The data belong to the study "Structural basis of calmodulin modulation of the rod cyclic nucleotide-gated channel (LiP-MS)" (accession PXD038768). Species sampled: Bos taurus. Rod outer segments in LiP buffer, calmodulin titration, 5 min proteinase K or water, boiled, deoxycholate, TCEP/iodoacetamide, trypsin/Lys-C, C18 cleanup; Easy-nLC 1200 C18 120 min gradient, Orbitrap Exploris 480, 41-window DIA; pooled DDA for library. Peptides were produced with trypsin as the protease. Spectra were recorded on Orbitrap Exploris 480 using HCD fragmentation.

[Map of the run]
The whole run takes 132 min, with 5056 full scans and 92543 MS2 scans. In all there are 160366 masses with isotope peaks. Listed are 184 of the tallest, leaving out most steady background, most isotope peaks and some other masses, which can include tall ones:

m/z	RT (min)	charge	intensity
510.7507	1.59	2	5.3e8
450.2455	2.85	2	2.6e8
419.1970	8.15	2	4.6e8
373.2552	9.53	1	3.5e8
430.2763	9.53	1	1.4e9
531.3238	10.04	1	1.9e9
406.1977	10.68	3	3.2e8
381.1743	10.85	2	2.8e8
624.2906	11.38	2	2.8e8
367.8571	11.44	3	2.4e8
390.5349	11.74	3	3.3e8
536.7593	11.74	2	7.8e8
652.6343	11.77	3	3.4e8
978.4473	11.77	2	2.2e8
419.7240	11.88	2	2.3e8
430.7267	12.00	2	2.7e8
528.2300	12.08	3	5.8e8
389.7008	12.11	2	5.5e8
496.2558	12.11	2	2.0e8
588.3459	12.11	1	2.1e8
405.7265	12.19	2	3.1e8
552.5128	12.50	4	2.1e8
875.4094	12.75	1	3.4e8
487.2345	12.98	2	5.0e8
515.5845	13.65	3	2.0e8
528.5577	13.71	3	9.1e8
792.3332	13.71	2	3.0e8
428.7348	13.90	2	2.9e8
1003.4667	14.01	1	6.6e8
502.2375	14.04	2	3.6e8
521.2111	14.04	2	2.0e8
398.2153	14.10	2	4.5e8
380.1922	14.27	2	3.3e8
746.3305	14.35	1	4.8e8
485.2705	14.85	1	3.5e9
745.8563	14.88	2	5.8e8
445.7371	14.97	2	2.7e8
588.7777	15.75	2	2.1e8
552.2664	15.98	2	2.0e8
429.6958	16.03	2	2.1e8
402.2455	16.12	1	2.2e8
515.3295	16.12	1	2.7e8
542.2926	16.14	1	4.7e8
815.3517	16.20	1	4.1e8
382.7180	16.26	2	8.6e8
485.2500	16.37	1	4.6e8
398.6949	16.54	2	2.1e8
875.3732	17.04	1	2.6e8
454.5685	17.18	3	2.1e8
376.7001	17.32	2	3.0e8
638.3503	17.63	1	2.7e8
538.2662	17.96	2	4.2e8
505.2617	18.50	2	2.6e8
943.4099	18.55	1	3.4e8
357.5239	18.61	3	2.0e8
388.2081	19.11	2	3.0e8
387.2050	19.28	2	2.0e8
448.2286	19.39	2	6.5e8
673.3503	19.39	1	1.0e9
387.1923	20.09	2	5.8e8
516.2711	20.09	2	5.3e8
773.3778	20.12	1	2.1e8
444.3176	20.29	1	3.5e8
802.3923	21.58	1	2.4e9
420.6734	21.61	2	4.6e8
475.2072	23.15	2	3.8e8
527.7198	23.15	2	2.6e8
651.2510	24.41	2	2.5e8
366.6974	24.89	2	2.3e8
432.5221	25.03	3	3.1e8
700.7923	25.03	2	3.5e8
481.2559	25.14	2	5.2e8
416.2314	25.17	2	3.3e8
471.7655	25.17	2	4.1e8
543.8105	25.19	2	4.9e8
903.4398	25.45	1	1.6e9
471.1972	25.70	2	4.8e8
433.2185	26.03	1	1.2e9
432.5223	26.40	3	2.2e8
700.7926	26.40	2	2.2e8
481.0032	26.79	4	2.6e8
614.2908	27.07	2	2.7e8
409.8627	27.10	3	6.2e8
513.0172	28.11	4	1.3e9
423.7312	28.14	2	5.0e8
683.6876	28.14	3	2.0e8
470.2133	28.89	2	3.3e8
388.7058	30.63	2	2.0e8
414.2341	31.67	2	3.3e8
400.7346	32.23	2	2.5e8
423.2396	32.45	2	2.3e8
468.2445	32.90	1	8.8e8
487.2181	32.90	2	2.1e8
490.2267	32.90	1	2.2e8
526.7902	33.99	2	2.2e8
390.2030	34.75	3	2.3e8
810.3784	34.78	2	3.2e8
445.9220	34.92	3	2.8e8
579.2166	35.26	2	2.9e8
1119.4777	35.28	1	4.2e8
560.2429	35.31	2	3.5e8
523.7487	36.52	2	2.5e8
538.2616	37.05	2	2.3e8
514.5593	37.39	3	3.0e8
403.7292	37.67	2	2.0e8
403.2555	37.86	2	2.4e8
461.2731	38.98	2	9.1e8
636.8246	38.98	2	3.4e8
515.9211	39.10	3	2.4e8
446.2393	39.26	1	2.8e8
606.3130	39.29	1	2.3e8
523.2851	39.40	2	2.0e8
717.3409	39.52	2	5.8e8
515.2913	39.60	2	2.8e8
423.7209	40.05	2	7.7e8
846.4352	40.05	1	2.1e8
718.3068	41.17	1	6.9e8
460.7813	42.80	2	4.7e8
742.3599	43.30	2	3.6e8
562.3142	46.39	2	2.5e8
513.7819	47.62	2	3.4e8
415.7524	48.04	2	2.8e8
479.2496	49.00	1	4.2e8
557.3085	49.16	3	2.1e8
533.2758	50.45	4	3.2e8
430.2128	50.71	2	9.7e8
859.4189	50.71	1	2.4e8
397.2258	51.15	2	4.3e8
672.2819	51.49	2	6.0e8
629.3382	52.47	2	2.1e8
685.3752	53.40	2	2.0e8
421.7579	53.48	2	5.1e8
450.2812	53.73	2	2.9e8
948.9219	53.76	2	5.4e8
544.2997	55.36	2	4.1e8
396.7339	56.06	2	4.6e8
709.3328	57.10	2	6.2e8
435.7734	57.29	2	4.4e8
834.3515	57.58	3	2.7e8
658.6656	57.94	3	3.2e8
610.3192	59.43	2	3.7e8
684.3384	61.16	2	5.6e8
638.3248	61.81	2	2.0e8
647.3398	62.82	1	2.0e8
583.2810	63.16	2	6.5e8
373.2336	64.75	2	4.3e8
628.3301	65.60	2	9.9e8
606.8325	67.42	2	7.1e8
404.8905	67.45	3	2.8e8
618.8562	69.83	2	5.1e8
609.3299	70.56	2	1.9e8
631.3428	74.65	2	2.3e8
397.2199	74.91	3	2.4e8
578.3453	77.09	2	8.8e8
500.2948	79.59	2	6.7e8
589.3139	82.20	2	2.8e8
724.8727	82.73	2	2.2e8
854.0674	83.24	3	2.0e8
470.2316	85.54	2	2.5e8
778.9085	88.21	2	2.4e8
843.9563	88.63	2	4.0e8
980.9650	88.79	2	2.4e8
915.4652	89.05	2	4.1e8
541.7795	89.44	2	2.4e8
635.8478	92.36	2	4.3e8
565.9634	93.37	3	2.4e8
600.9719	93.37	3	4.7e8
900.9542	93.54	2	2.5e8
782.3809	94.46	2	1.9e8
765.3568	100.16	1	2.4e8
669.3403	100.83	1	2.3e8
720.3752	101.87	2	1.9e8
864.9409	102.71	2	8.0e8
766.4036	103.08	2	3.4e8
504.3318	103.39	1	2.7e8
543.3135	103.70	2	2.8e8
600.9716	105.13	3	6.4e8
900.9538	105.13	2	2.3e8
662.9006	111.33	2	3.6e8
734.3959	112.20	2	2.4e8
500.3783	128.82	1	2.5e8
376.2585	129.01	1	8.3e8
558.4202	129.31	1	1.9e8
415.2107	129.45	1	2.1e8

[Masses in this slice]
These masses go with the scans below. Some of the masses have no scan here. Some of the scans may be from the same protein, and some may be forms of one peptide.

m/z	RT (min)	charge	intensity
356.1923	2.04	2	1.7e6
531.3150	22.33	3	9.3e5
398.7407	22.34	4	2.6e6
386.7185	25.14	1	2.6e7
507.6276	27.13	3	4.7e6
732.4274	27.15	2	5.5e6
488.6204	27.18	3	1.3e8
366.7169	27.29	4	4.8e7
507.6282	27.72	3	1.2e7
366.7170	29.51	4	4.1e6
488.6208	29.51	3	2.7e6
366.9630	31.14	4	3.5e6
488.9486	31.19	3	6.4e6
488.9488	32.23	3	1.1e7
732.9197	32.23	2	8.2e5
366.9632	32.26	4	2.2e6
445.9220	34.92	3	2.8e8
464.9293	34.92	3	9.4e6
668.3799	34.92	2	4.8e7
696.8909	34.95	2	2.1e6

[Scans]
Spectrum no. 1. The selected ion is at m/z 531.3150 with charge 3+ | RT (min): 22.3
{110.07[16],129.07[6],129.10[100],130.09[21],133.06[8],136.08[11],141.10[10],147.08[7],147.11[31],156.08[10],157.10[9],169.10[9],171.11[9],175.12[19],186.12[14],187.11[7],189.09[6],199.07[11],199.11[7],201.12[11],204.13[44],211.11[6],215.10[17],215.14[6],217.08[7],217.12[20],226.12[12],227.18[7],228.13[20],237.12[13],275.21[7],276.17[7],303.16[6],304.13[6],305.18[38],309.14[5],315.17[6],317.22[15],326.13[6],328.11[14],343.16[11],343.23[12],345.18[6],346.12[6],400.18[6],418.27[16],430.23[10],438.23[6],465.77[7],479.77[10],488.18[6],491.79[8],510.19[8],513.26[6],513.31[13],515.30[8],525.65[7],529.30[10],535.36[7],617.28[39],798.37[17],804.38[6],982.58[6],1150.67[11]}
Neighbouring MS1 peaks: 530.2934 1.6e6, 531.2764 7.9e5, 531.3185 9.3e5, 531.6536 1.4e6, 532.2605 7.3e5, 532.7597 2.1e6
Peak labels: 110.07 = imm H, 129.10 = y1-H2O, 130.09 = y1-NH3, 147.11 = y1, 275.21 = y2, 479.77 = b9 2+, 491.79 = y8 2+, 525.65 = precursor-NH3 3+, 529.30 = b10 2+, 535.36 = y4, 982.58 = y8, 1150.67 = y10
Candidate: KANKPAPNHVIFKK
Confidence: 0.90

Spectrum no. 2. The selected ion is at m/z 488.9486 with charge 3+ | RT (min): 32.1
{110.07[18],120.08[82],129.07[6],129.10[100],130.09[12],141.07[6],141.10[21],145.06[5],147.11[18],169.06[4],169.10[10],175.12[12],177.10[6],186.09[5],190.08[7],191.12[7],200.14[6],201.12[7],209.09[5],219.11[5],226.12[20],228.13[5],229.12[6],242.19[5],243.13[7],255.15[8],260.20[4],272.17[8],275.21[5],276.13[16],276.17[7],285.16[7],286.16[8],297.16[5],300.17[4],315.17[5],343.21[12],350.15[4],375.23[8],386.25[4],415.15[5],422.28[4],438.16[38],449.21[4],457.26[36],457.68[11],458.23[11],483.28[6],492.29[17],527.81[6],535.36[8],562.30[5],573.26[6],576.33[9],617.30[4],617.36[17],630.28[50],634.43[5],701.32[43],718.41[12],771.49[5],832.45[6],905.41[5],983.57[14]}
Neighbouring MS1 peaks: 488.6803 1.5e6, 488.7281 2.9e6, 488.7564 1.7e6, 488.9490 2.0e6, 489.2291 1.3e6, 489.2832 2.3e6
Against scan 1, this peptide measures about 127.10 Da lighter. Recurring here: that scan's y1, y2 and y4.
Peak labels: 110.07 = imm H, 120.08 = imm F, 129.10 = y1-H2O, 130.09 = y1-NH3, 147.11 = y1, 169.06 = b2-NH3, 186.09 = b2, 275.21 = y2, 297.16 = b3-NH3, 350.15 = int PN[+0.9840]H, 386.25 = y6 2+, 422.28 = y3, 449.21 = int PN[+0.9840]HV, 492.29 = y8 2+, 527.81 = y9 2+, 535.36 = y4, 562.30 = b6-NH3, 576.33 = y10 2+, 617.30 = int PAPN[+0.9840]HV, 634.43 = y5, 771.49 = y6, 983.57 = y8
Candidate: ANKPAPN[+0.9840]HVIFKK
Confidence: 0.95

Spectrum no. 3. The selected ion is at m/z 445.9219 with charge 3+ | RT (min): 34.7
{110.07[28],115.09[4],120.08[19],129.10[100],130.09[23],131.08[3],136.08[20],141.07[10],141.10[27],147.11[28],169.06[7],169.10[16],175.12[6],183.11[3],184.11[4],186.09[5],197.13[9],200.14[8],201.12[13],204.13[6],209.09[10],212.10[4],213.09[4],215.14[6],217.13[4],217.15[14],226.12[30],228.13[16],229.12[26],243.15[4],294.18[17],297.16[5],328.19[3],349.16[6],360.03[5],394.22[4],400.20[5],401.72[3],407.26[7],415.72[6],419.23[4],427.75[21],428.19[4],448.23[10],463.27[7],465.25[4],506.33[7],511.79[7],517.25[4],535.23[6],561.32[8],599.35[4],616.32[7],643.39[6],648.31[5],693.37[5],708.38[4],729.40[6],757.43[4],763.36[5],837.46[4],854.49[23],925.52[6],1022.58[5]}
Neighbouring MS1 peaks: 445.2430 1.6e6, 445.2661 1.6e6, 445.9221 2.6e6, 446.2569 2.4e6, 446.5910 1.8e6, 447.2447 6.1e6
Relative to scan 2, the neutral mass is about 129.08 Da lighter. Shared peaks include that scan's b2 and y1. Moved by the same mass, divided by the ion's charge: that scan's y8 to 854.49 (y7 here), y8 2+ to 427.75 (y7 2+ here), y9 2+ to 463.27 (y8 2+ here), y10 2+ to 511.79 (y9 2+ here).
Peak labels: 110.07 = imm H, 120.08 = imm F, 129.10 = y1-H2O, 130.09 = y1-NH3, 147.11 = y1, 169.06 = b2-NH3, 186.09 = b2, 204.13 = y3 2+, 294.18 = y2, 297.16 = b3-NH3, 349.16 = int PNH, 407.26 = y3, 415.72 = b8 2+, 419.23 = y7-NH3 2+, 427.75 = y7 2+, 448.23 = int PNHV, 463.27 = y8 2+, 465.25 = b9 2+, 506.33 = y4, 511.79 = y9 2+, 517.25 = int PAPNH, 561.32 = b6-H2O, 616.32 = int PAPNHV, 643.39 = y5, 693.37 = b7, 708.38 = int PNHVIF, 757.43 = y6, 837.46 = y7-NH3, 854.49 = y7, 925.52 = y8, 1022.58 = y9
Candidate: ANKPAPNHVIFK
Confidence: 0.99

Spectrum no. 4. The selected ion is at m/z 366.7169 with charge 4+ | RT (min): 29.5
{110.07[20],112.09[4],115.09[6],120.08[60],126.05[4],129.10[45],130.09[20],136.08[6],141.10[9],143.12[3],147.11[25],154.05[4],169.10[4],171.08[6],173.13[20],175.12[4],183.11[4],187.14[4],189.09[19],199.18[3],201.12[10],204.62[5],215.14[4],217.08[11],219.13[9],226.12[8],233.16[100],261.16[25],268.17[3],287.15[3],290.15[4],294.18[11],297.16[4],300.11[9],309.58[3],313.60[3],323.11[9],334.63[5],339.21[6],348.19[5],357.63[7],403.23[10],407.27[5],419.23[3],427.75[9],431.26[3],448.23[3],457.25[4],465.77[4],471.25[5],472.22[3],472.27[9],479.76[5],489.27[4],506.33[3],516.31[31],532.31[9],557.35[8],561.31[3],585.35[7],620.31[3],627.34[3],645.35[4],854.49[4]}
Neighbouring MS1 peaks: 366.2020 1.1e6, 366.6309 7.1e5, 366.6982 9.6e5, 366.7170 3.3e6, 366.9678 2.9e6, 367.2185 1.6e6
Relative to scan 1, the neutral mass is about 128.08 Da lighter. Shared peaks include that scan's b9 2+ and y1. Shifted by that mass, divided by the ion's charge: scan 1's y4 to 407.27 (y3 here), y8 to 854.49 (y7 here), y8 2+ to 427.75 (y7 2+ here).
Peak labels: 110.07 = imm H, 120.08 = imm F, 129.10 = y1-H2O, 130.09 = y1-NH3, 147.11 = y1, 183.11 = b2-NH3, 294.18 = y2, 297.16 = b3-NH3, 407.27 = y3, 419.23 = y7-NH3 2+, 427.75 = y7 2+, 448.23 = int PNHV, 471.25 = b9-NH3 2+, 479.76 = b9 2+, 506.33 = y4, 561.31 = int PNHVI, 854.49 = y7
Candidate: KANKPAPNHVIFK
Confidence: 0.99

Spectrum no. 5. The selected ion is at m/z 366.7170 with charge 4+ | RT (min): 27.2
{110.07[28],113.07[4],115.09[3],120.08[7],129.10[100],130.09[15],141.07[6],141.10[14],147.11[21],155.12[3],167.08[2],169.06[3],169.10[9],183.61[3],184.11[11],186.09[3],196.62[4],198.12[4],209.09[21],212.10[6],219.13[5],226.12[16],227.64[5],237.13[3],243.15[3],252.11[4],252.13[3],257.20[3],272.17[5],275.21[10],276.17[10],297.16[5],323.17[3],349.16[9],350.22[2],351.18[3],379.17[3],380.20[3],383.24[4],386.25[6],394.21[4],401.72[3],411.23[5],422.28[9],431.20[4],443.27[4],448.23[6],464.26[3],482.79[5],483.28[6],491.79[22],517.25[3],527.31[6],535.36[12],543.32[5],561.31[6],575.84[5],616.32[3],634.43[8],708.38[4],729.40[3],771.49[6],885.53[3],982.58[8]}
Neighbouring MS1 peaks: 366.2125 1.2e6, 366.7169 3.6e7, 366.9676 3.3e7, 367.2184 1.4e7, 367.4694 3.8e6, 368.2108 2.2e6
Relative to scan 2, the neutral mass is about 0.99 Da lighter. Recurring here: that scan's b2, y1, y2, y3, y4, y5, y6 and y6 2+. Moved by the same mass, divided by the ion's charge: scan 2's y8 to 982.58, y8 2+ to 491.79, y9 2+ to 527.31, y10 2+ to 575.84.
Peak labels: 110.07 = imm H, 120.08 = imm F, 129.10 = y1-H2O, 130.09 = y1-NH3, 147.11 = y1, 169.06 = b2-NH3, 186.09 = b2, 257.20 = y2-H2O, 275.21 = y2, 297.16 = b3-NH3, 349.16 = int PNH, 350.22 = int HVI, 351.18 = int NHV, 383.24 = a4, 386.25 = y6 2+, 394.21 = b4-NH3, 411.23 = b4, 422.28 = y3, 443.27 = y7 2+, 448.23 = int PNHV, 464.26 = b5-H2O, 483.28 = y8-NH3 2+, 491.79 = y8 2+, 517.25 = int PAPNH, 527.31 = y9 2+, 535.36 = y4, 561.31 = b6-H2O, 575.84 = y10 2+, 616.32 = int PAPNHV, 634.43 = y5, 708.38 = int PNHVIF, 771.49 = y6, 885.53 = y7, 982.58 = y8
Candidate: ANKPAPNHVIFKK
Confidence: 0.99

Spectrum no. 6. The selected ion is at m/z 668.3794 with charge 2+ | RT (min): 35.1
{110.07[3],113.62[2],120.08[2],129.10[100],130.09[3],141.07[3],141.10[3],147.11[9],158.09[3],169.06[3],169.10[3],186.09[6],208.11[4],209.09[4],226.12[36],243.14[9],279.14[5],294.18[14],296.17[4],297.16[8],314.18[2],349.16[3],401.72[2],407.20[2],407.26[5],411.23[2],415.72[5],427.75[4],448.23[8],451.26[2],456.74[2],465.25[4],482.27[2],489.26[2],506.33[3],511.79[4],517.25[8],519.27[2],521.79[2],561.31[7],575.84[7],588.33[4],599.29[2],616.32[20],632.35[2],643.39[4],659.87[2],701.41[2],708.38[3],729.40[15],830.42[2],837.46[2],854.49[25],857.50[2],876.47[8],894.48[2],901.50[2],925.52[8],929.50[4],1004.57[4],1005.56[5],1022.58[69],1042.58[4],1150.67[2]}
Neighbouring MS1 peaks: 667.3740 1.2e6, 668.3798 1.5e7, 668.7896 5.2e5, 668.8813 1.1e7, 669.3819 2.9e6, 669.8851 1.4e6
Same neutral mass as scan 3, at another charge and at about the same time. Shared peaks include scan 3's y3, y4, y5, y7, y7 2+, y8, y9 and y9 2+.
Peak labels: 110.07 = imm H, 120.08 = imm F, 129.10 = y1-H2O, 130.09 = y1-NH3, 141.10 = int PA-CO, 147.11 = y1, 158.09 = a2, 169.06 = b2-NH3, 169.10 = int PA, 186.09 = b2, 243.14 = int NK, 294.18 = y2, 296.17 = b3-H2O, 297.16 = b3-NH3, 314.18 = b3, 349.16 = int PNH, 407.20 = b8-NH3 2+, 407.26 = y3, 411.23 = b4, 415.72 = b8 2+, 427.75 = y7 2+, 448.23 = int PNHV, 456.74 = b9-NH3 2+, 465.25 = b9 2+, 482.27 = b5, 506.33 = y4, 511.79 = y9 2+, 517.25 = int PAPNH, 521.79 = b10 2+, 561.31 = b6-H2O, 575.84 = y10 2+, 616.32 = int PAPNHV, 643.39 = y5, 659.87 = precursor-NH3 2+, 708.38 = int PNHVIF, 830.42 = b8, 837.46 = y7-NH3, 854.49 = y7, 901.50 = a9, 925.52 = y8, 929.50 = b9, 1005.56 = y9-NH3, 1022.58 = y9, 1042.58 = b10, 1150.67 = y10
Candidate: ANKPAPNHVIFK
Confidence: 0.99

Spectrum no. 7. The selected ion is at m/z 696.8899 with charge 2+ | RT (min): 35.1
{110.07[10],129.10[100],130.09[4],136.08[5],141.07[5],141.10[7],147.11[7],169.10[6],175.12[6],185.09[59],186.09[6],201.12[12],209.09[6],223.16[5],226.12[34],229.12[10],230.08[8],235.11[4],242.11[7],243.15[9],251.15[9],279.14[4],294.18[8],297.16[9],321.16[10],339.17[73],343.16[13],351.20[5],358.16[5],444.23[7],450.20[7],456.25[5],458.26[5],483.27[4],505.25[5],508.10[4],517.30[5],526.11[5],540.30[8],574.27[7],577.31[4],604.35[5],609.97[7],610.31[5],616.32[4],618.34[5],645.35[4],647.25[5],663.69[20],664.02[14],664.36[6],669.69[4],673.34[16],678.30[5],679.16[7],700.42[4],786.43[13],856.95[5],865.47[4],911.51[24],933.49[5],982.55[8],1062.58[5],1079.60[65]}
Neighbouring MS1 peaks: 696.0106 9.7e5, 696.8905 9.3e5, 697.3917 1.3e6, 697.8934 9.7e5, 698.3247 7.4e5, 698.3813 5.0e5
Against scan 6, this peptide measures about 57.02 Da heavier. The peaks in common include scan 6's b2, y1 and y2. Shifted by that mass, divided by the ion's charge: scan 6's b8 2+ to 444.23, y5 to 700.42, y7 to 911.51, y7 2+ to 456.25, y8 to 982.55.
Peak labels: 110.07 = imm H, 129.10 = y1-H2O, 130.09 = y1-NH3, 147.11 = y1, 186.09 = b2, 294.18 = y2, 297.16 = b3-NH3, 444.23 = b8 2+, 456.25 = y7 2+, 483.27 = y8-NH3 2+, 505.25 = int PNH[+57.0215]V, 540.30 = y9 2+, 574.27 = int PAPNH[+57.0215], 604.35 = y10 2+, 618.34 = int PNH[+57.0215]VI, 673.34 = int PAPNH[+57.0215]V, 700.42 = y5, 911.51 = y7, 982.55 = y8, 1062.58 = y9-NH3, 1079.60 = y9
Candidate: ANKPAPNH[+57.0215]VIFK
Confidence: 0.85

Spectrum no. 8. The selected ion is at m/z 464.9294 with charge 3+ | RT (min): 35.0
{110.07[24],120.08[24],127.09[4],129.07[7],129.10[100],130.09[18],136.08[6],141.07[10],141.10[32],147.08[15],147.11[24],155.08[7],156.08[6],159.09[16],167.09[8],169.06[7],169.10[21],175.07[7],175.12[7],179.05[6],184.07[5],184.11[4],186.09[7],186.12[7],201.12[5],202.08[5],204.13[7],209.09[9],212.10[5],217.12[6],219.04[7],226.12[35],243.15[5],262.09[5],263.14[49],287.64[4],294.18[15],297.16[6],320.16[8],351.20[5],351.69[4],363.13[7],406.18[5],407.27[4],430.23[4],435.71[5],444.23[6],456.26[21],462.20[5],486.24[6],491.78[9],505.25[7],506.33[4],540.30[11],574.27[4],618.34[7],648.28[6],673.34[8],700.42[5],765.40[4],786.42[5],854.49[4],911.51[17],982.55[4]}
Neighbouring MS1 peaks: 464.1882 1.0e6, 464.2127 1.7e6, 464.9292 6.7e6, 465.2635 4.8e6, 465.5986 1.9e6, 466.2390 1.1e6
Same neutral mass as scan 7, at another charge and at about the same time. Shared peaks include scan 7's b2, b8 2+, y1, y2, y7, y7 2+, y8 and y9 2+.
Peak labels: 110.07 = imm H, 120.08 = imm F, 129.10 = y1-H2O, 130.09 = y1-NH3, 147.11 = y1, 169.06 = b2-NH3, 186.09 = b2, 204.13 = y3 2+, 294.18 = y2, 297.16 = b3-NH3, 406.18 = int PNH[+57.0215], 407.27 = y3, 435.71 = b8-NH3 2+, 444.23 = b8 2+, 456.26 = y7 2+, 491.78 = y8 2+, 505.25 = int PNH[+57.0215]V, 506.33 = y4, 540.30 = y9 2+, 574.27 = int PAPNH[+57.0215], 618.34 = int PNH[+57.0215]VI, 673.34 = int PAPNH[+57.0215]V, 765.40 = int PNH[+57.0215]VIF, 911.51 = y7, 982.55 = y8
Candidate: ANKPAPNH[+57.0215]VIFK
Confidence: 0.75

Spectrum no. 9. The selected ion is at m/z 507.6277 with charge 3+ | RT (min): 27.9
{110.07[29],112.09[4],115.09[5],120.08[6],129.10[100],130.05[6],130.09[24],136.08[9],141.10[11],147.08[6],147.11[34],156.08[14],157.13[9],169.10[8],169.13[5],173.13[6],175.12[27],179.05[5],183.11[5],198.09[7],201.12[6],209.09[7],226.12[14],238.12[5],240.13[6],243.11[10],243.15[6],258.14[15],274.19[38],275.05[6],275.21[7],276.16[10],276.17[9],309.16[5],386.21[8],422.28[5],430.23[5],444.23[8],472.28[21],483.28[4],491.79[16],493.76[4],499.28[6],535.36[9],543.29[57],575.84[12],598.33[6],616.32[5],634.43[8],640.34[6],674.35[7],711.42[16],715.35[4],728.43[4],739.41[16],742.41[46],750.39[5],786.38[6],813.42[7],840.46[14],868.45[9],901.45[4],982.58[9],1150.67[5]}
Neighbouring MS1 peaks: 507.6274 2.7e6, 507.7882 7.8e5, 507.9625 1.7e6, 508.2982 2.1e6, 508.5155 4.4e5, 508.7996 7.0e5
Compared with scan 5, this peptide measures about 57.02 Da heavier. Recurring here: scan 5's y1, y2, y3, y4, y5, y8, y8 2+ and y10 2+. Moved by the same mass: scan 5's b2 to 243.11.
Peak labels: 110.07 = imm H, 120.08 = imm F, 129.10 = y1-H2O, 130.09 = y1-NH3, 147.11 = y1, 226.12 = b4-NH3 2+, 243.11 = b2, 275.21 = y2, 422.28 = y3, 444.23 = b8 2+, 483.28 = y8-NH3 2+, 491.79 = y8 2+, 493.76 = b9 2+, 535.36 = y4, 575.84 = y10 2+, 616.32 = int PAPNHV, 634.43 = y5, 750.39 = b7, 982.58 = y8, 1150.67 = y10
Candidate: [+57.0215]-ANKPAPNHVIFKK
Confidence: 0.70

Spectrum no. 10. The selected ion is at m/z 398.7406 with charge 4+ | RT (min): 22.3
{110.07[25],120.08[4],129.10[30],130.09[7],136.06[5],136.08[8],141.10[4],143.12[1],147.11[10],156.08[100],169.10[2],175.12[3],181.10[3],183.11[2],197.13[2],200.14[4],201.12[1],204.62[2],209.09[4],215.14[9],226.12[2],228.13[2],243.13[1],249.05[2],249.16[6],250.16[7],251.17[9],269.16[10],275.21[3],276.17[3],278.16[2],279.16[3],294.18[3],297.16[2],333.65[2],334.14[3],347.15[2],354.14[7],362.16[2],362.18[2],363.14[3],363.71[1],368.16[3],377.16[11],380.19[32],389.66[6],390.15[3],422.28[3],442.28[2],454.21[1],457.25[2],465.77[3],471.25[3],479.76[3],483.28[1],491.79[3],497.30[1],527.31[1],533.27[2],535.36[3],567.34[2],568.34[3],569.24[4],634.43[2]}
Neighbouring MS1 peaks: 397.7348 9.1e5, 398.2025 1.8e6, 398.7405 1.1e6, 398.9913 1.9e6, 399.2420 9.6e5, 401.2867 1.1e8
Same neutral mass as scan 1, at another charge and at about the same time. The peaks in common include scan 1's b9 2+, y1, y2, y4 and y8 2+.
Peak labels: 110.07 = imm H, 120.08 = imm F, 129.10 = y1-H2O, 130.09 = y1-NH3, 147.11 = y1, 183.11 = b2-NH3, 200.14 = b2, 275.21 = y2, 297.16 = b3-NH3, 422.28 = y3, 442.28 = b4, 471.25 = b9-NH3 2+, 479.76 = b9 2+, 483.28 = y8-NH3 2+, 491.79 = y8 2+, 527.31 = y9 2+, 535.36 = y4, 634.43 = y5
Candidate: KANKPAPNHVIFKK
Confidence: 0.99

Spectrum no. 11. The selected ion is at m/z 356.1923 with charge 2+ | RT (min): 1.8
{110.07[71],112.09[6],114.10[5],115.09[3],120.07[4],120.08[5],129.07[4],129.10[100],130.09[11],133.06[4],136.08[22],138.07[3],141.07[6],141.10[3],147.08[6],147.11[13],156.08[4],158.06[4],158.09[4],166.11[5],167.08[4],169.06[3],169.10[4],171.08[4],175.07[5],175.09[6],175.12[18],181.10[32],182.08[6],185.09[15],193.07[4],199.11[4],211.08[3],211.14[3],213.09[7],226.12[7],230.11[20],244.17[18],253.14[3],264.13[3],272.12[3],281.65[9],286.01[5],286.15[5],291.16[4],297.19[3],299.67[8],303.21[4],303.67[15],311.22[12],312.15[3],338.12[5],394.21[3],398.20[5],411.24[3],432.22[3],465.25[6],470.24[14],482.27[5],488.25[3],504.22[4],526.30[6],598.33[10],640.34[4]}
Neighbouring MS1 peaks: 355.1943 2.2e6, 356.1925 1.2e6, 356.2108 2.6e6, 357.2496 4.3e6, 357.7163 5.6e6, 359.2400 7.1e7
Relative to scan 3, the neutral mass is about 624.37 Da lighter. Moved by the same mass: scan 3's y6 to 133.06 (y1 here), y7 to 230.11 (y2 here), y9 to 398.20 (y4 here).
Peak labels: 133.06 = y1, 158.09 = a2, 169.06 = b2-NH3, 213.09 = y2-NH3, 230.11 = y2, 281.65 = b6-NH3 2+, 394.21 = b4-NH3, 398.20 = y4, 411.24 = b4, 465.25 = b5-NH3, 482.27 = b5, 526.30 = y5, 640.34 = y6
Candidate: ANKPAPN
Confidence: 0.90

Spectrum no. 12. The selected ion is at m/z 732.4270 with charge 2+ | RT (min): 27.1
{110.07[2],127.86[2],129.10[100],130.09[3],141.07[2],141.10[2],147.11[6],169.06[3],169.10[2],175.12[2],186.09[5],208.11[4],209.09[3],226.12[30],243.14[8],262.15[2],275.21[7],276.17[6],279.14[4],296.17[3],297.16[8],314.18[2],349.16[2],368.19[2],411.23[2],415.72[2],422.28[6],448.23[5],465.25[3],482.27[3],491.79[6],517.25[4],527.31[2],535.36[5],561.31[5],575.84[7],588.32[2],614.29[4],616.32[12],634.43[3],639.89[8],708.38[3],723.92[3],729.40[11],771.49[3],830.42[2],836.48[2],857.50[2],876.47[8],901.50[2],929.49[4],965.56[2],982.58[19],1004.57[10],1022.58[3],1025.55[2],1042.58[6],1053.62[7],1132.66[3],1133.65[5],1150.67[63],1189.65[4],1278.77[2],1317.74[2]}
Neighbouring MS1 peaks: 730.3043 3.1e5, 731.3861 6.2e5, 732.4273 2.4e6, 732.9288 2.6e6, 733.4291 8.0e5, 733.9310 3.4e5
Same neutral mass as scan 5, in a different charge state and at about the same time. The peaks in common include scan 5's y3, y4, y5, y6, y8, y8 2+, y9 2+ and y10 2+.
Peak labels: 110.07 = imm H, 129.10 = y1-H2O, 130.09 = y1-NH3, 141.10 = int PA-CO, 147.11 = y1, 169.06 = b2-NH3, 169.10 = int PA, 186.09 = b2, 243.14 = int NK, 275.21 = y2, 276.17 = int FK, 296.17 = b3-H2O, 297.16 = b3-NH3, 314.18 = b3, 349.16 = int PNH, 411.23 = b4, 415.72 = b8 2+, 422.28 = y3, 448.23 = int PNHV, 465.25 = b9 2+, 482.27 = b5, 491.79 = y8 2+, 517.25 = int PAPNH, 527.31 = y9 2+, 535.36 = y4, 561.31 = b6-H2O, 575.84 = y10 2+, 616.32 = int PAPNHV, 634.43 = y5, 639.89 = y11 2+, 708.38 = int PNHVIF, 723.92 = precursor-NH3 2+, 771.49 = y6, 830.42 = b8, 901.50 = a9, 929.49 = b9, 965.56 = y8-NH3, 982.58 = y8, 1025.55 = b10-NH3, 1042.58 = b10, 1053.62 = y9, 1133.65 = y10-NH3, 1150.67 = y10, 1189.65 = b11, 1278.77 = y11, 1317.74 = b12
Candidate: ANKPAPNHVIFKK
Confidence: 0.99

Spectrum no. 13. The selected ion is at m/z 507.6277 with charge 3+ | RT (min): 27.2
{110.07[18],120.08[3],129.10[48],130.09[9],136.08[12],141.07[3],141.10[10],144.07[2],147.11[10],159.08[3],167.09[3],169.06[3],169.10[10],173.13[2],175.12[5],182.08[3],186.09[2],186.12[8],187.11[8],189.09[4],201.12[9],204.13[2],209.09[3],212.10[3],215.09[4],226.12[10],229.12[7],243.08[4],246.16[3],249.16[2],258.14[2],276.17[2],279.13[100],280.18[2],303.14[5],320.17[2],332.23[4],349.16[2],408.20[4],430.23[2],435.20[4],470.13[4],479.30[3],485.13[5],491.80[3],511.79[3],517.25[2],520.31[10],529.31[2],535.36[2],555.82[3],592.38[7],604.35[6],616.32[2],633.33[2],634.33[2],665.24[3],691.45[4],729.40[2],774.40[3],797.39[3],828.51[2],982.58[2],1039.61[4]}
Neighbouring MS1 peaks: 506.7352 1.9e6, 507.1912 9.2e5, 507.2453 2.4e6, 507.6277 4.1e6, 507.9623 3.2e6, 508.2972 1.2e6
Peak labels: none
Candidate: unidentified

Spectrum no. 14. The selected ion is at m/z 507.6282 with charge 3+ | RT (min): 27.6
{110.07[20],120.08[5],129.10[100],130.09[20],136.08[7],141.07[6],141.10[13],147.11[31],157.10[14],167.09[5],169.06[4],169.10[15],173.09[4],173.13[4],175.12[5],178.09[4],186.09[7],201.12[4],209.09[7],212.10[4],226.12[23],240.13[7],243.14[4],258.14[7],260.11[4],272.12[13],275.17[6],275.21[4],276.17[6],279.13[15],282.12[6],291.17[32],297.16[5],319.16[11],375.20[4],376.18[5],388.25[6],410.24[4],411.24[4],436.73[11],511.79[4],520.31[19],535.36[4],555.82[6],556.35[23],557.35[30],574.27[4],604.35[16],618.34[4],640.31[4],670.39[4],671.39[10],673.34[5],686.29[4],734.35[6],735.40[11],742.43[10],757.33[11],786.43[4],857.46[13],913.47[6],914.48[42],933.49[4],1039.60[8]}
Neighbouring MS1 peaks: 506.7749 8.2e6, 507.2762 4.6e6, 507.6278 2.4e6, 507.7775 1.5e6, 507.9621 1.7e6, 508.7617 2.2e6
Compared with scan 12, the neutral mass is about 57.02 Da heavier. Recurring here: that scan's b2, y1, y2 and y4. Shifted by that mass, divided by the ion's charge: that scan's y8 to 1039.60, y8 2+ to 520.31, y9 2+ to 555.82, y10 2+ to 604.35.
Peak labels: 110.07 = imm H, 120.08 = imm F, 129.10 = y1-H2O, 130.09 = y1-NH3, 147.11 = y1, 169.06 = b2-NH3, 186.09 = b2, 275.21 = y2, 297.16 = b3-NH3, 511.79 = y8-NH3 2+, 520.31 = y8 2+, 535.36 = y4, 555.82 = y9 2+, 574.27 = int PAPNH[+57.0215], 604.35 = y10 2+, 618.34 = int PNH[+57.0215]VI, 673.34 = int PAPNH[+57.0215]V, 1039.60 = y8
Candidate: ANKPAPNH[+57.0215]VIFKK
Confidence: 0.70

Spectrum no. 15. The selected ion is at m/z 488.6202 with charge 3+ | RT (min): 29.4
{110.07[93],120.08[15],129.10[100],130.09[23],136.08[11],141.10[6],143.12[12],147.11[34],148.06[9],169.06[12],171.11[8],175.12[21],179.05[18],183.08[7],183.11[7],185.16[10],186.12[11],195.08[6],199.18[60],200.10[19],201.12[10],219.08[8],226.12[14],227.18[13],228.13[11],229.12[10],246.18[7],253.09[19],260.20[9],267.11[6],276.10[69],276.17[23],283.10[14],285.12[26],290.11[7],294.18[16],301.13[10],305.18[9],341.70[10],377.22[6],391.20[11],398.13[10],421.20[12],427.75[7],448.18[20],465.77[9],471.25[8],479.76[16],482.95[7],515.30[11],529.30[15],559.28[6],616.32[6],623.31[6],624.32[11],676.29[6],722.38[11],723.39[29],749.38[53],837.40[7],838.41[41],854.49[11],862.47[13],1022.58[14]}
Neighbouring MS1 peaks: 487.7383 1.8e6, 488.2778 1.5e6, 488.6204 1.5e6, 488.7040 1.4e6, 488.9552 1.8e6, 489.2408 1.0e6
The same neutral mass as scan 4, at another charge and at about the same time. Shared peaks include that scan's b9 2+, y1, y2, y7 and y7 2+.
Peak labels: 110.07 = imm H, 120.08 = imm F, 129.10 = y1-H2O, 130.09 = y1-NH3, 147.11 = y1, 183.11 = b2-NH3, 294.18 = y2, 427.75 = y7 2+, 471.25 = b9-NH3 2+, 479.76 = b9 2+, 482.95 = precursor-NH3 3+, 529.30 = b10 2+, 616.32 = int PAPNHV, 854.49 = y7, 1022.58 = y9
Candidate: KANKPAPNHVIFK
Confidence: 0.99

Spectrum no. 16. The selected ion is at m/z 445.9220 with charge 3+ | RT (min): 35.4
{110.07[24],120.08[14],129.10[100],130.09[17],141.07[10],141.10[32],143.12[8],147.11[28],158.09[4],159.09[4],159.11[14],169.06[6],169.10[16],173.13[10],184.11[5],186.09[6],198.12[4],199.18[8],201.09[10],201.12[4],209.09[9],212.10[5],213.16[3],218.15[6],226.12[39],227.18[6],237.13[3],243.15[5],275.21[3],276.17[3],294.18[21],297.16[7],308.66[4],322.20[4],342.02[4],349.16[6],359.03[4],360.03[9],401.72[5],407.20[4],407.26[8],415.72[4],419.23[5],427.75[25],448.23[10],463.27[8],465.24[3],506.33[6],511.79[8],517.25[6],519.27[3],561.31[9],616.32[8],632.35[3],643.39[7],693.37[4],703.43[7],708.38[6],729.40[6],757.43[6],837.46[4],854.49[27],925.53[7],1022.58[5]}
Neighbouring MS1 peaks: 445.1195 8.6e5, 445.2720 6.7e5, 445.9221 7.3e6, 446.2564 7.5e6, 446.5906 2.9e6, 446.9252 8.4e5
The same neutral mass as scan 6, at another charge and at about the same time. Recurring here: that scan's y3, y4, y5, y7, y7 2+, y8, y9 and y9 2+.
Peak labels: 110.07 = imm H, 120.08 = imm F, 129.10 = y1-H2O, 130.09 = y1-NH3, 141.10 = int PA-CO, 147.11 = y1, 158.09 = a2, 169.06 = b2-NH3, 169.10 = int PA, 184.11 = int PN-CO, 186.09 = b2, 212.10 = int PN, 213.16 = int VI, 237.13 = int HV, 243.15 = int NK, 276.17 = y2-H2O, 294.18 = y2, 297.16 = b3-NH3, 322.20 = y5 2+, 349.16 = int PNH, 407.20 = b8-NH3 2+, 407.26 = y3, 415.72 = b8 2+, 419.23 = y7-NH3 2+, 427.75 = y7 2+, 448.23 = int PNHV, 463.27 = y8 2+, 506.33 = y4, 511.79 = y9 2+, 517.25 = int PAPNH, 561.31 = b6-H2O, 616.32 = int PAPNHV, 643.39 = y5, 693.37 = b7, 708.38 = int PNHVIF, 757.43 = y6, 837.46 = y7-NH3, 854.49 = y7, 925.53 = y8, 1022.58 = y9
Candidate: ANKPAPNHVIFK
Confidence: 0.99

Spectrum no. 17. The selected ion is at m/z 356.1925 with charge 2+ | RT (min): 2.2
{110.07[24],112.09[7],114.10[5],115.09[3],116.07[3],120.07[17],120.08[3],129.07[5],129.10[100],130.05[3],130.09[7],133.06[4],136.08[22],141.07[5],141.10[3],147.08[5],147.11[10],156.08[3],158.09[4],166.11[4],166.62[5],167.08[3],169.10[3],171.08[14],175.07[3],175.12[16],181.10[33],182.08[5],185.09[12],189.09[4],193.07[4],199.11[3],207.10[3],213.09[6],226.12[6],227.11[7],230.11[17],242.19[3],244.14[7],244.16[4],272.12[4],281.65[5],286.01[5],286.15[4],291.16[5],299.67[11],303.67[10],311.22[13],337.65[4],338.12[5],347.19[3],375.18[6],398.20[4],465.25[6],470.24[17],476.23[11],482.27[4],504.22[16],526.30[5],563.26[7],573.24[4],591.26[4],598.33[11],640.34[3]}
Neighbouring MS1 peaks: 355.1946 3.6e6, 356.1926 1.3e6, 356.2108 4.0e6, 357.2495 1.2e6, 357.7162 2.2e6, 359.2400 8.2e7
The same precursor as scan 11 and at about the same time. Shared peaks include that scan's b5, y1, y2, y4, y5 and y6.
Peak labels: 133.06 = y1, 158.09 = a2, 213.09 = y2-NH3, 230.11 = y2, 281.65 = b6-NH3 2+, 347.19 = precursor-H2O 2+, 398.20 = y4, 465.25 = b5-NH3, 482.27 = b5, 526.30 = y5, 640.34 = y6
Candidate: ANKPAPN
Confidence: 0.85

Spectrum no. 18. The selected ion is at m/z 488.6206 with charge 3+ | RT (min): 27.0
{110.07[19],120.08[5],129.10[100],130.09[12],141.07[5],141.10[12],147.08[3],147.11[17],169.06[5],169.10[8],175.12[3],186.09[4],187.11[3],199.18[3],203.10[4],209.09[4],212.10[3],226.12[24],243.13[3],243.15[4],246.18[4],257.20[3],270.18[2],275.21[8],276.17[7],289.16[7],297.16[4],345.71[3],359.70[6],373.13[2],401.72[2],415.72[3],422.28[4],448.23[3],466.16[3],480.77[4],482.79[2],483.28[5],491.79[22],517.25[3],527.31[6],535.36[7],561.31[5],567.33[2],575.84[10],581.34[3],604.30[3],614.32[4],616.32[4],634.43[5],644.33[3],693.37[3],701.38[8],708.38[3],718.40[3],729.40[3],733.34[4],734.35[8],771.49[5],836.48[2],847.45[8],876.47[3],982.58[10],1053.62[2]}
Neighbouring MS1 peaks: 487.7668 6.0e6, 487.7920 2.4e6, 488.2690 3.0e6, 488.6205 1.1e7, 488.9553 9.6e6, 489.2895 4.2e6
Same neutral mass as scan 12, at another charge and at about the same time. Shared peaks include that scan's y4, y5, y6, y8, y8 2+, y9, y9 2+ and y10 2+.
Peak labels: 110.07 = imm H, 120.08 = imm F, 129.10 = y1-H2O, 130.09 = y1-NH3, 147.11 = y1, 169.06 = b2-NH3, 186.09 = b2, 257.20 = y2-H2O, 275.21 = y2, 297.16 = b3-NH3, 415.72 = b8 2+, 422.28 = y3, 448.23 = int PNHV, 483.28 = y8-NH3 2+, 491.79 = y8 2+, 517.25 = int PAPNH, 527.31 = y9 2+, 535.36 = y4, 561.31 = b6-H2O, 567.33 = y10-NH3 2+, 575.84 = y10 2+, 616.32 = int PAPNHV, 634.43 = y5, 693.37 = b7, 708.38 = int PNHVIF, 771.49 = y6, 982.58 = y8, 1053.62 = y9
Candidate: ANKPAPNHVIFKK
Confidence: 0.99

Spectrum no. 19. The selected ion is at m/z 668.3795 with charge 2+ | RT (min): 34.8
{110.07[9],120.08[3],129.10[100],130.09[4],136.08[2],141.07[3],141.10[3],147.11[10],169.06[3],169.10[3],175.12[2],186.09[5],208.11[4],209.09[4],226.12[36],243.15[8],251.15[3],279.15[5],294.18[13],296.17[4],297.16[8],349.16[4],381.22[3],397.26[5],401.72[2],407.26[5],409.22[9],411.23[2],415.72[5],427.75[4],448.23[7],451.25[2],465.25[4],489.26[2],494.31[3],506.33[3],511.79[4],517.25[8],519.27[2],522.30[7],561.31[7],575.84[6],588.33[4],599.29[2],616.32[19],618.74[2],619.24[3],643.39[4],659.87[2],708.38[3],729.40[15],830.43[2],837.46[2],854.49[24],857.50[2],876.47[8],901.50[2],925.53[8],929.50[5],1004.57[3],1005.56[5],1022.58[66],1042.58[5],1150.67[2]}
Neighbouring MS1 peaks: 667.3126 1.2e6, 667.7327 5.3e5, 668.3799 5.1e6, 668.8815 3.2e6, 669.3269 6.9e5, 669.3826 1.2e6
The same precursor as scan 6 and at about the same time. The peaks in common include that scan's y5, y7, y7 2+, y8, y9, y9 2+, y10 and y10 2+.
Peak labels: 110.07 = imm H, 120.08 = imm F, 129.10 = y1-H2O, 130.09 = y1-NH3, 141.10 = int PA-CO, 147.11 = y1, 169.06 = b2-NH3, 169.10 = int PA, 186.09 = b2, 243.15 = int NK, 294.18 = y2, 296.17 = b3-H2O, 297.16 = b3-NH3, 349.16 = int PNH, 407.26 = y3, 411.23 = b4, 415.72 = b8 2+, 427.75 = y7 2+, 448.23 = int PNHV, 465.25 = b9 2+, 506.33 = y4, 511.79 = y9 2+, 517.25 = int PAPNH, 561.31 = b6-H2O, 575.84 = y10 2+, 616.32 = int PAPNHV, 643.39 = y5, 659.87 = precursor-NH3 2+, 708.38 = int PNHVIF, 830.43 = b8, 837.46 = y7-NH3, 854.49 = y7, 901.50 = a9, 925.53 = y8, 929.50 = b9, 1005.56 = y9-NH3, 1022.58 = y9, 1042.58 = b10, 1150.67 = y10
Candidate: ANKPAPNHVIFK
Confidence: 0.99

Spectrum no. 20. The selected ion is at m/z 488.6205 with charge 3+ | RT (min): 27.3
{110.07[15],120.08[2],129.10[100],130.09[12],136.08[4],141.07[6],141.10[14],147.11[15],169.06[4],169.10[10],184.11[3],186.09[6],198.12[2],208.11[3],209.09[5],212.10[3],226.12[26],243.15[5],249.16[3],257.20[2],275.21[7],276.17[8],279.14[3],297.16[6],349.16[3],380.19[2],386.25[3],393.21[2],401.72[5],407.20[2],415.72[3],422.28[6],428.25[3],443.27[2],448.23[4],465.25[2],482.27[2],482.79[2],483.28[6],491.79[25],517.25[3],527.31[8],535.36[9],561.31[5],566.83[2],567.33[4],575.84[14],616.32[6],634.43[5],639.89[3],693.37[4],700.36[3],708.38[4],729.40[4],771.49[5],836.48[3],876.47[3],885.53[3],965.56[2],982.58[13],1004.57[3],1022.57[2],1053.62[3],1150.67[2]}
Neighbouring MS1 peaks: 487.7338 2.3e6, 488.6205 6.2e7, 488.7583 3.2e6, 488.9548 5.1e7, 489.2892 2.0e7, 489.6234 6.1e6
The same neutral mass as scan 12, in a different charge state and at about the same time. Shared peaks include that scan's y6, y8, y8 2+, y9, y9 2+, y10, y10 2+ and y11 2+.
Peak labels: 110.07 = imm H, 120.08 = imm F, 129.10 = y1-H2O, 130.09 = y1-NH3, 141.10 = int PA-CO, 147.11 = y1, 169.06 = b2-NH3, 169.10 = int PA, 184.11 = int PN-CO, 186.09 = b2, 212.10 = int PN, 243.15 = int NK, 257.20 = y2-H2O, 275.21 = y2, 276.17 = int FK, 297.16 = b3-NH3, 349.16 = int PNH, 380.19 = int PAPN, 386.25 = y6 2+, 407.20 = b8-NH3 2+, 415.72 = b8 2+, 422.28 = y3, 443.27 = y7 2+, 448.23 = int PNHV, 465.25 = b9 2+, 482.27 = b5, 483.28 = y8-NH3 2+, 491.79 = y8 2+, 517.25 = int PAPNH, 527.31 = y9 2+, 535.36 = y4, 561.31 = b6-H2O, 567.33 = y10-NH3 2+, 575.84 = y10 2+, 616.32 = int PAPNHV, 634.43 = y5, 639.89 = y11 2+, 693.37 = b7, 708.38 = int PNHVIF, 771.49 = y6, 885.53 = y7, 965.56 = y8-NH3, 982.58 = y8, 1053.62 = y9, 1150.67 = y10
Candidate: ANKPAPNHVIFKK
Confidence: 0.99

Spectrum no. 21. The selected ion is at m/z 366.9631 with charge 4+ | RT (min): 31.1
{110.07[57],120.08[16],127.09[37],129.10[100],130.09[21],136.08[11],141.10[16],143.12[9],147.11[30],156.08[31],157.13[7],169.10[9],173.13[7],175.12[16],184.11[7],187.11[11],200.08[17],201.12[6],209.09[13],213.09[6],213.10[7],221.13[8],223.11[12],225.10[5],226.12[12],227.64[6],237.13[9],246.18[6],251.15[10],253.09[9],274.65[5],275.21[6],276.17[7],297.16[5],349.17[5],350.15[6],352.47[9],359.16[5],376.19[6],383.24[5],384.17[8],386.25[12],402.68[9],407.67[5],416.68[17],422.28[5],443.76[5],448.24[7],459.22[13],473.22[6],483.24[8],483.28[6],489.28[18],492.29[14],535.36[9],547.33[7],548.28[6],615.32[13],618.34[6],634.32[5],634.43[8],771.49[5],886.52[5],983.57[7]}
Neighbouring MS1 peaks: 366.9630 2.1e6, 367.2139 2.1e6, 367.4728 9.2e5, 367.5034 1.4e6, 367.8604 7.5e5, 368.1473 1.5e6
The same neutral mass as scan 2, at another charge. Shared peaks include scan 2's y2, y3, y4, y5, y6, y6 2+, y8 and y8 2+.
Peak labels: 110.07 = imm H, 120.08 = imm F, 129.10 = y1-H2O, 130.09 = y1-NH3, 147.11 = y1, 275.21 = y2, 297.16 = b3-NH3, 350.15 = int PN[+0.9840]H, 386.25 = y6 2+, 422.28 = y3, 443.76 = y7 2+, 492.29 = y8 2+, 535.36 = y4, 634.43 = y5, 771.49 = y6, 886.52 = y7, 983.57 = y8
Candidate: ANKPAPN[+0.9840]HVIFKK
Confidence: 0.99

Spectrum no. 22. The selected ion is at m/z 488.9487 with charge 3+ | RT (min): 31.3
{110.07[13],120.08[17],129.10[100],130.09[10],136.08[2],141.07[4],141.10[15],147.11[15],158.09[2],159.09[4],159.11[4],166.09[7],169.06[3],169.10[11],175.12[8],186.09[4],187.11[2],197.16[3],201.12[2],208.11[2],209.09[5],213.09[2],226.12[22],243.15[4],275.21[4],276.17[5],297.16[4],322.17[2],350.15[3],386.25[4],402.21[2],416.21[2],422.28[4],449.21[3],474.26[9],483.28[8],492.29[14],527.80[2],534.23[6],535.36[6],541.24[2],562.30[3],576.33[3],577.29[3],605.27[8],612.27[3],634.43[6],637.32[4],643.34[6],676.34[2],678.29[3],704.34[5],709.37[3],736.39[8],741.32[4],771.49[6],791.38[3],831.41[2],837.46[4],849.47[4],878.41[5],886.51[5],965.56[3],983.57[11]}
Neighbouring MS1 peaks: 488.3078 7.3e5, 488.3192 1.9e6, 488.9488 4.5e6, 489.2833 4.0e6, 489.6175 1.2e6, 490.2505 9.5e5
Same precursor as scan 2. Shared peaks include scan 2's y4, y5, y6, y6 2+, y8, y8 2+, y9 2+ and y10 2+.
Peak labels: 110.07 = imm H, 120.08 = imm F, 129.10 = y1-H2O, 130.09 = y1-NH3, 147.11 = y1, 158.09 = a2, 169.06 = b2-NH3, 186.09 = b2, 275.21 = y2, 297.16 = b3-NH3, 350.15 = int PN[+0.9840]H, 386.25 = y6 2+, 416.21 = b8 2+, 422.28 = y3, 449.21 = int PN[+0.9840]HV, 492.29 = y8 2+, 527.80 = y9 2+, 535.36 = y4, 562.30 = b6-NH3, 576.33 = y10 2+, 634.43 = y5, 676.34 = b7-H2O, 709.37 = int PN[+0.9840]HVIF, 771.49 = y6, 831.41 = b8, 886.51 = y7, 983.57 = y8
Candidate: ANKPAPN[+0.9840]HVIFKK
Confidence: 0.99

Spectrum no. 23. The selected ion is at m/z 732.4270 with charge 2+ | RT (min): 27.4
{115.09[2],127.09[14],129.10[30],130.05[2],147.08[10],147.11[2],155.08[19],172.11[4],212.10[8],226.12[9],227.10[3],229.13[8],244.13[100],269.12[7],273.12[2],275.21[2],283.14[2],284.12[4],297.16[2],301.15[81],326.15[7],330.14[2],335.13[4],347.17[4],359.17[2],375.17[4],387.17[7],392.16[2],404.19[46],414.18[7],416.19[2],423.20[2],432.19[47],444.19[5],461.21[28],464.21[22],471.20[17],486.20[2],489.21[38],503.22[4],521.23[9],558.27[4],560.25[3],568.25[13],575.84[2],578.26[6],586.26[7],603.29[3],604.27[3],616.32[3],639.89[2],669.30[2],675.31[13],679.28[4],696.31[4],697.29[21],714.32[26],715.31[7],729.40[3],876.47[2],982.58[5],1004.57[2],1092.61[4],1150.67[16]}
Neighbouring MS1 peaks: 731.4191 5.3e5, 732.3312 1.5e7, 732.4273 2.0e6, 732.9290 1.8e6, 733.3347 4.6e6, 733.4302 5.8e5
Same precursor as scan 12 and at about the same time. Shared peaks include scan 12's y1, y2, y8, y10, y10 2+ and y11 2+.
Peak labels: 129.10 = y1-H2O, 147.11 = y1, 275.21 = y2, 297.16 = b3-NH3, 575.84 = y10 2+, 639.89 = y11 2+, 982.58 = y8, 1150.67 = y10
Candidate: ANKPAPNHVIFKK
Confidence: 0.90

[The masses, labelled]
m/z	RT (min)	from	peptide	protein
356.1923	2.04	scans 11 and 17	ANKPAPN	SAG
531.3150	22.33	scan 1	KANKPAPNHVIFKK	SAG
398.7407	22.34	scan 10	KANKPAPNHVIFKK	SAG
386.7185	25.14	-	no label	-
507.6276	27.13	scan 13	no label	-
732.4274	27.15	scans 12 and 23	ANKPAPNHVIFKK	SAG
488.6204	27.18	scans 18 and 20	ANKPAPNHVIFKK	SAG
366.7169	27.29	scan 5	ANKPAPNHVIFKK	SAG
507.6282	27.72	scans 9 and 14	ANKPAPNH[+57.0215]VIFKK (uncertain)	SAG, if the peptide is right
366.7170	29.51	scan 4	KANKPAPNHVIFK	SAG
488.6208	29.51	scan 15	KANKPAPNHVIFK	SAG
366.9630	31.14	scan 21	ANKPAPN[+0.9840]HVIFKK	SAG
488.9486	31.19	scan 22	ANKPAPN[+0.9840]HVIFKK	SAG
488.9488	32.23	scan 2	ANKPAPN[+0.9840]HVIFKK	SAG
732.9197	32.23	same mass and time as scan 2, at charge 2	ANKPAPN[+0.9840]HVIFKK	SAG
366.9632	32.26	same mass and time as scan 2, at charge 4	ANKPAPN[+0.9840]HVIFKK	SAG
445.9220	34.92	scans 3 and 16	ANKPAPNHVIFK	SAG
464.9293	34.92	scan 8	ANKPAPNH[+57.0215]VIFK (uncertain)	SAG, if the peptide is right
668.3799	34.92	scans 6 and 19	ANKPAPNHVIFK	SAG
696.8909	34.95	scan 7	ANKPAPNH[+57.0215]VIFK	SAG

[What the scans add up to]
- Scans 1, 2, 3, 4, 5, 6, 7, 10, 11, 12, 15, 16, 17, 18, 19, 20, 21, 22 and 23: 5 peptides of S-arrestin (SAG, P08168). These scans cover residues 2-15 of its 404 residues. Scans 8, 9 and 14 may belong here too.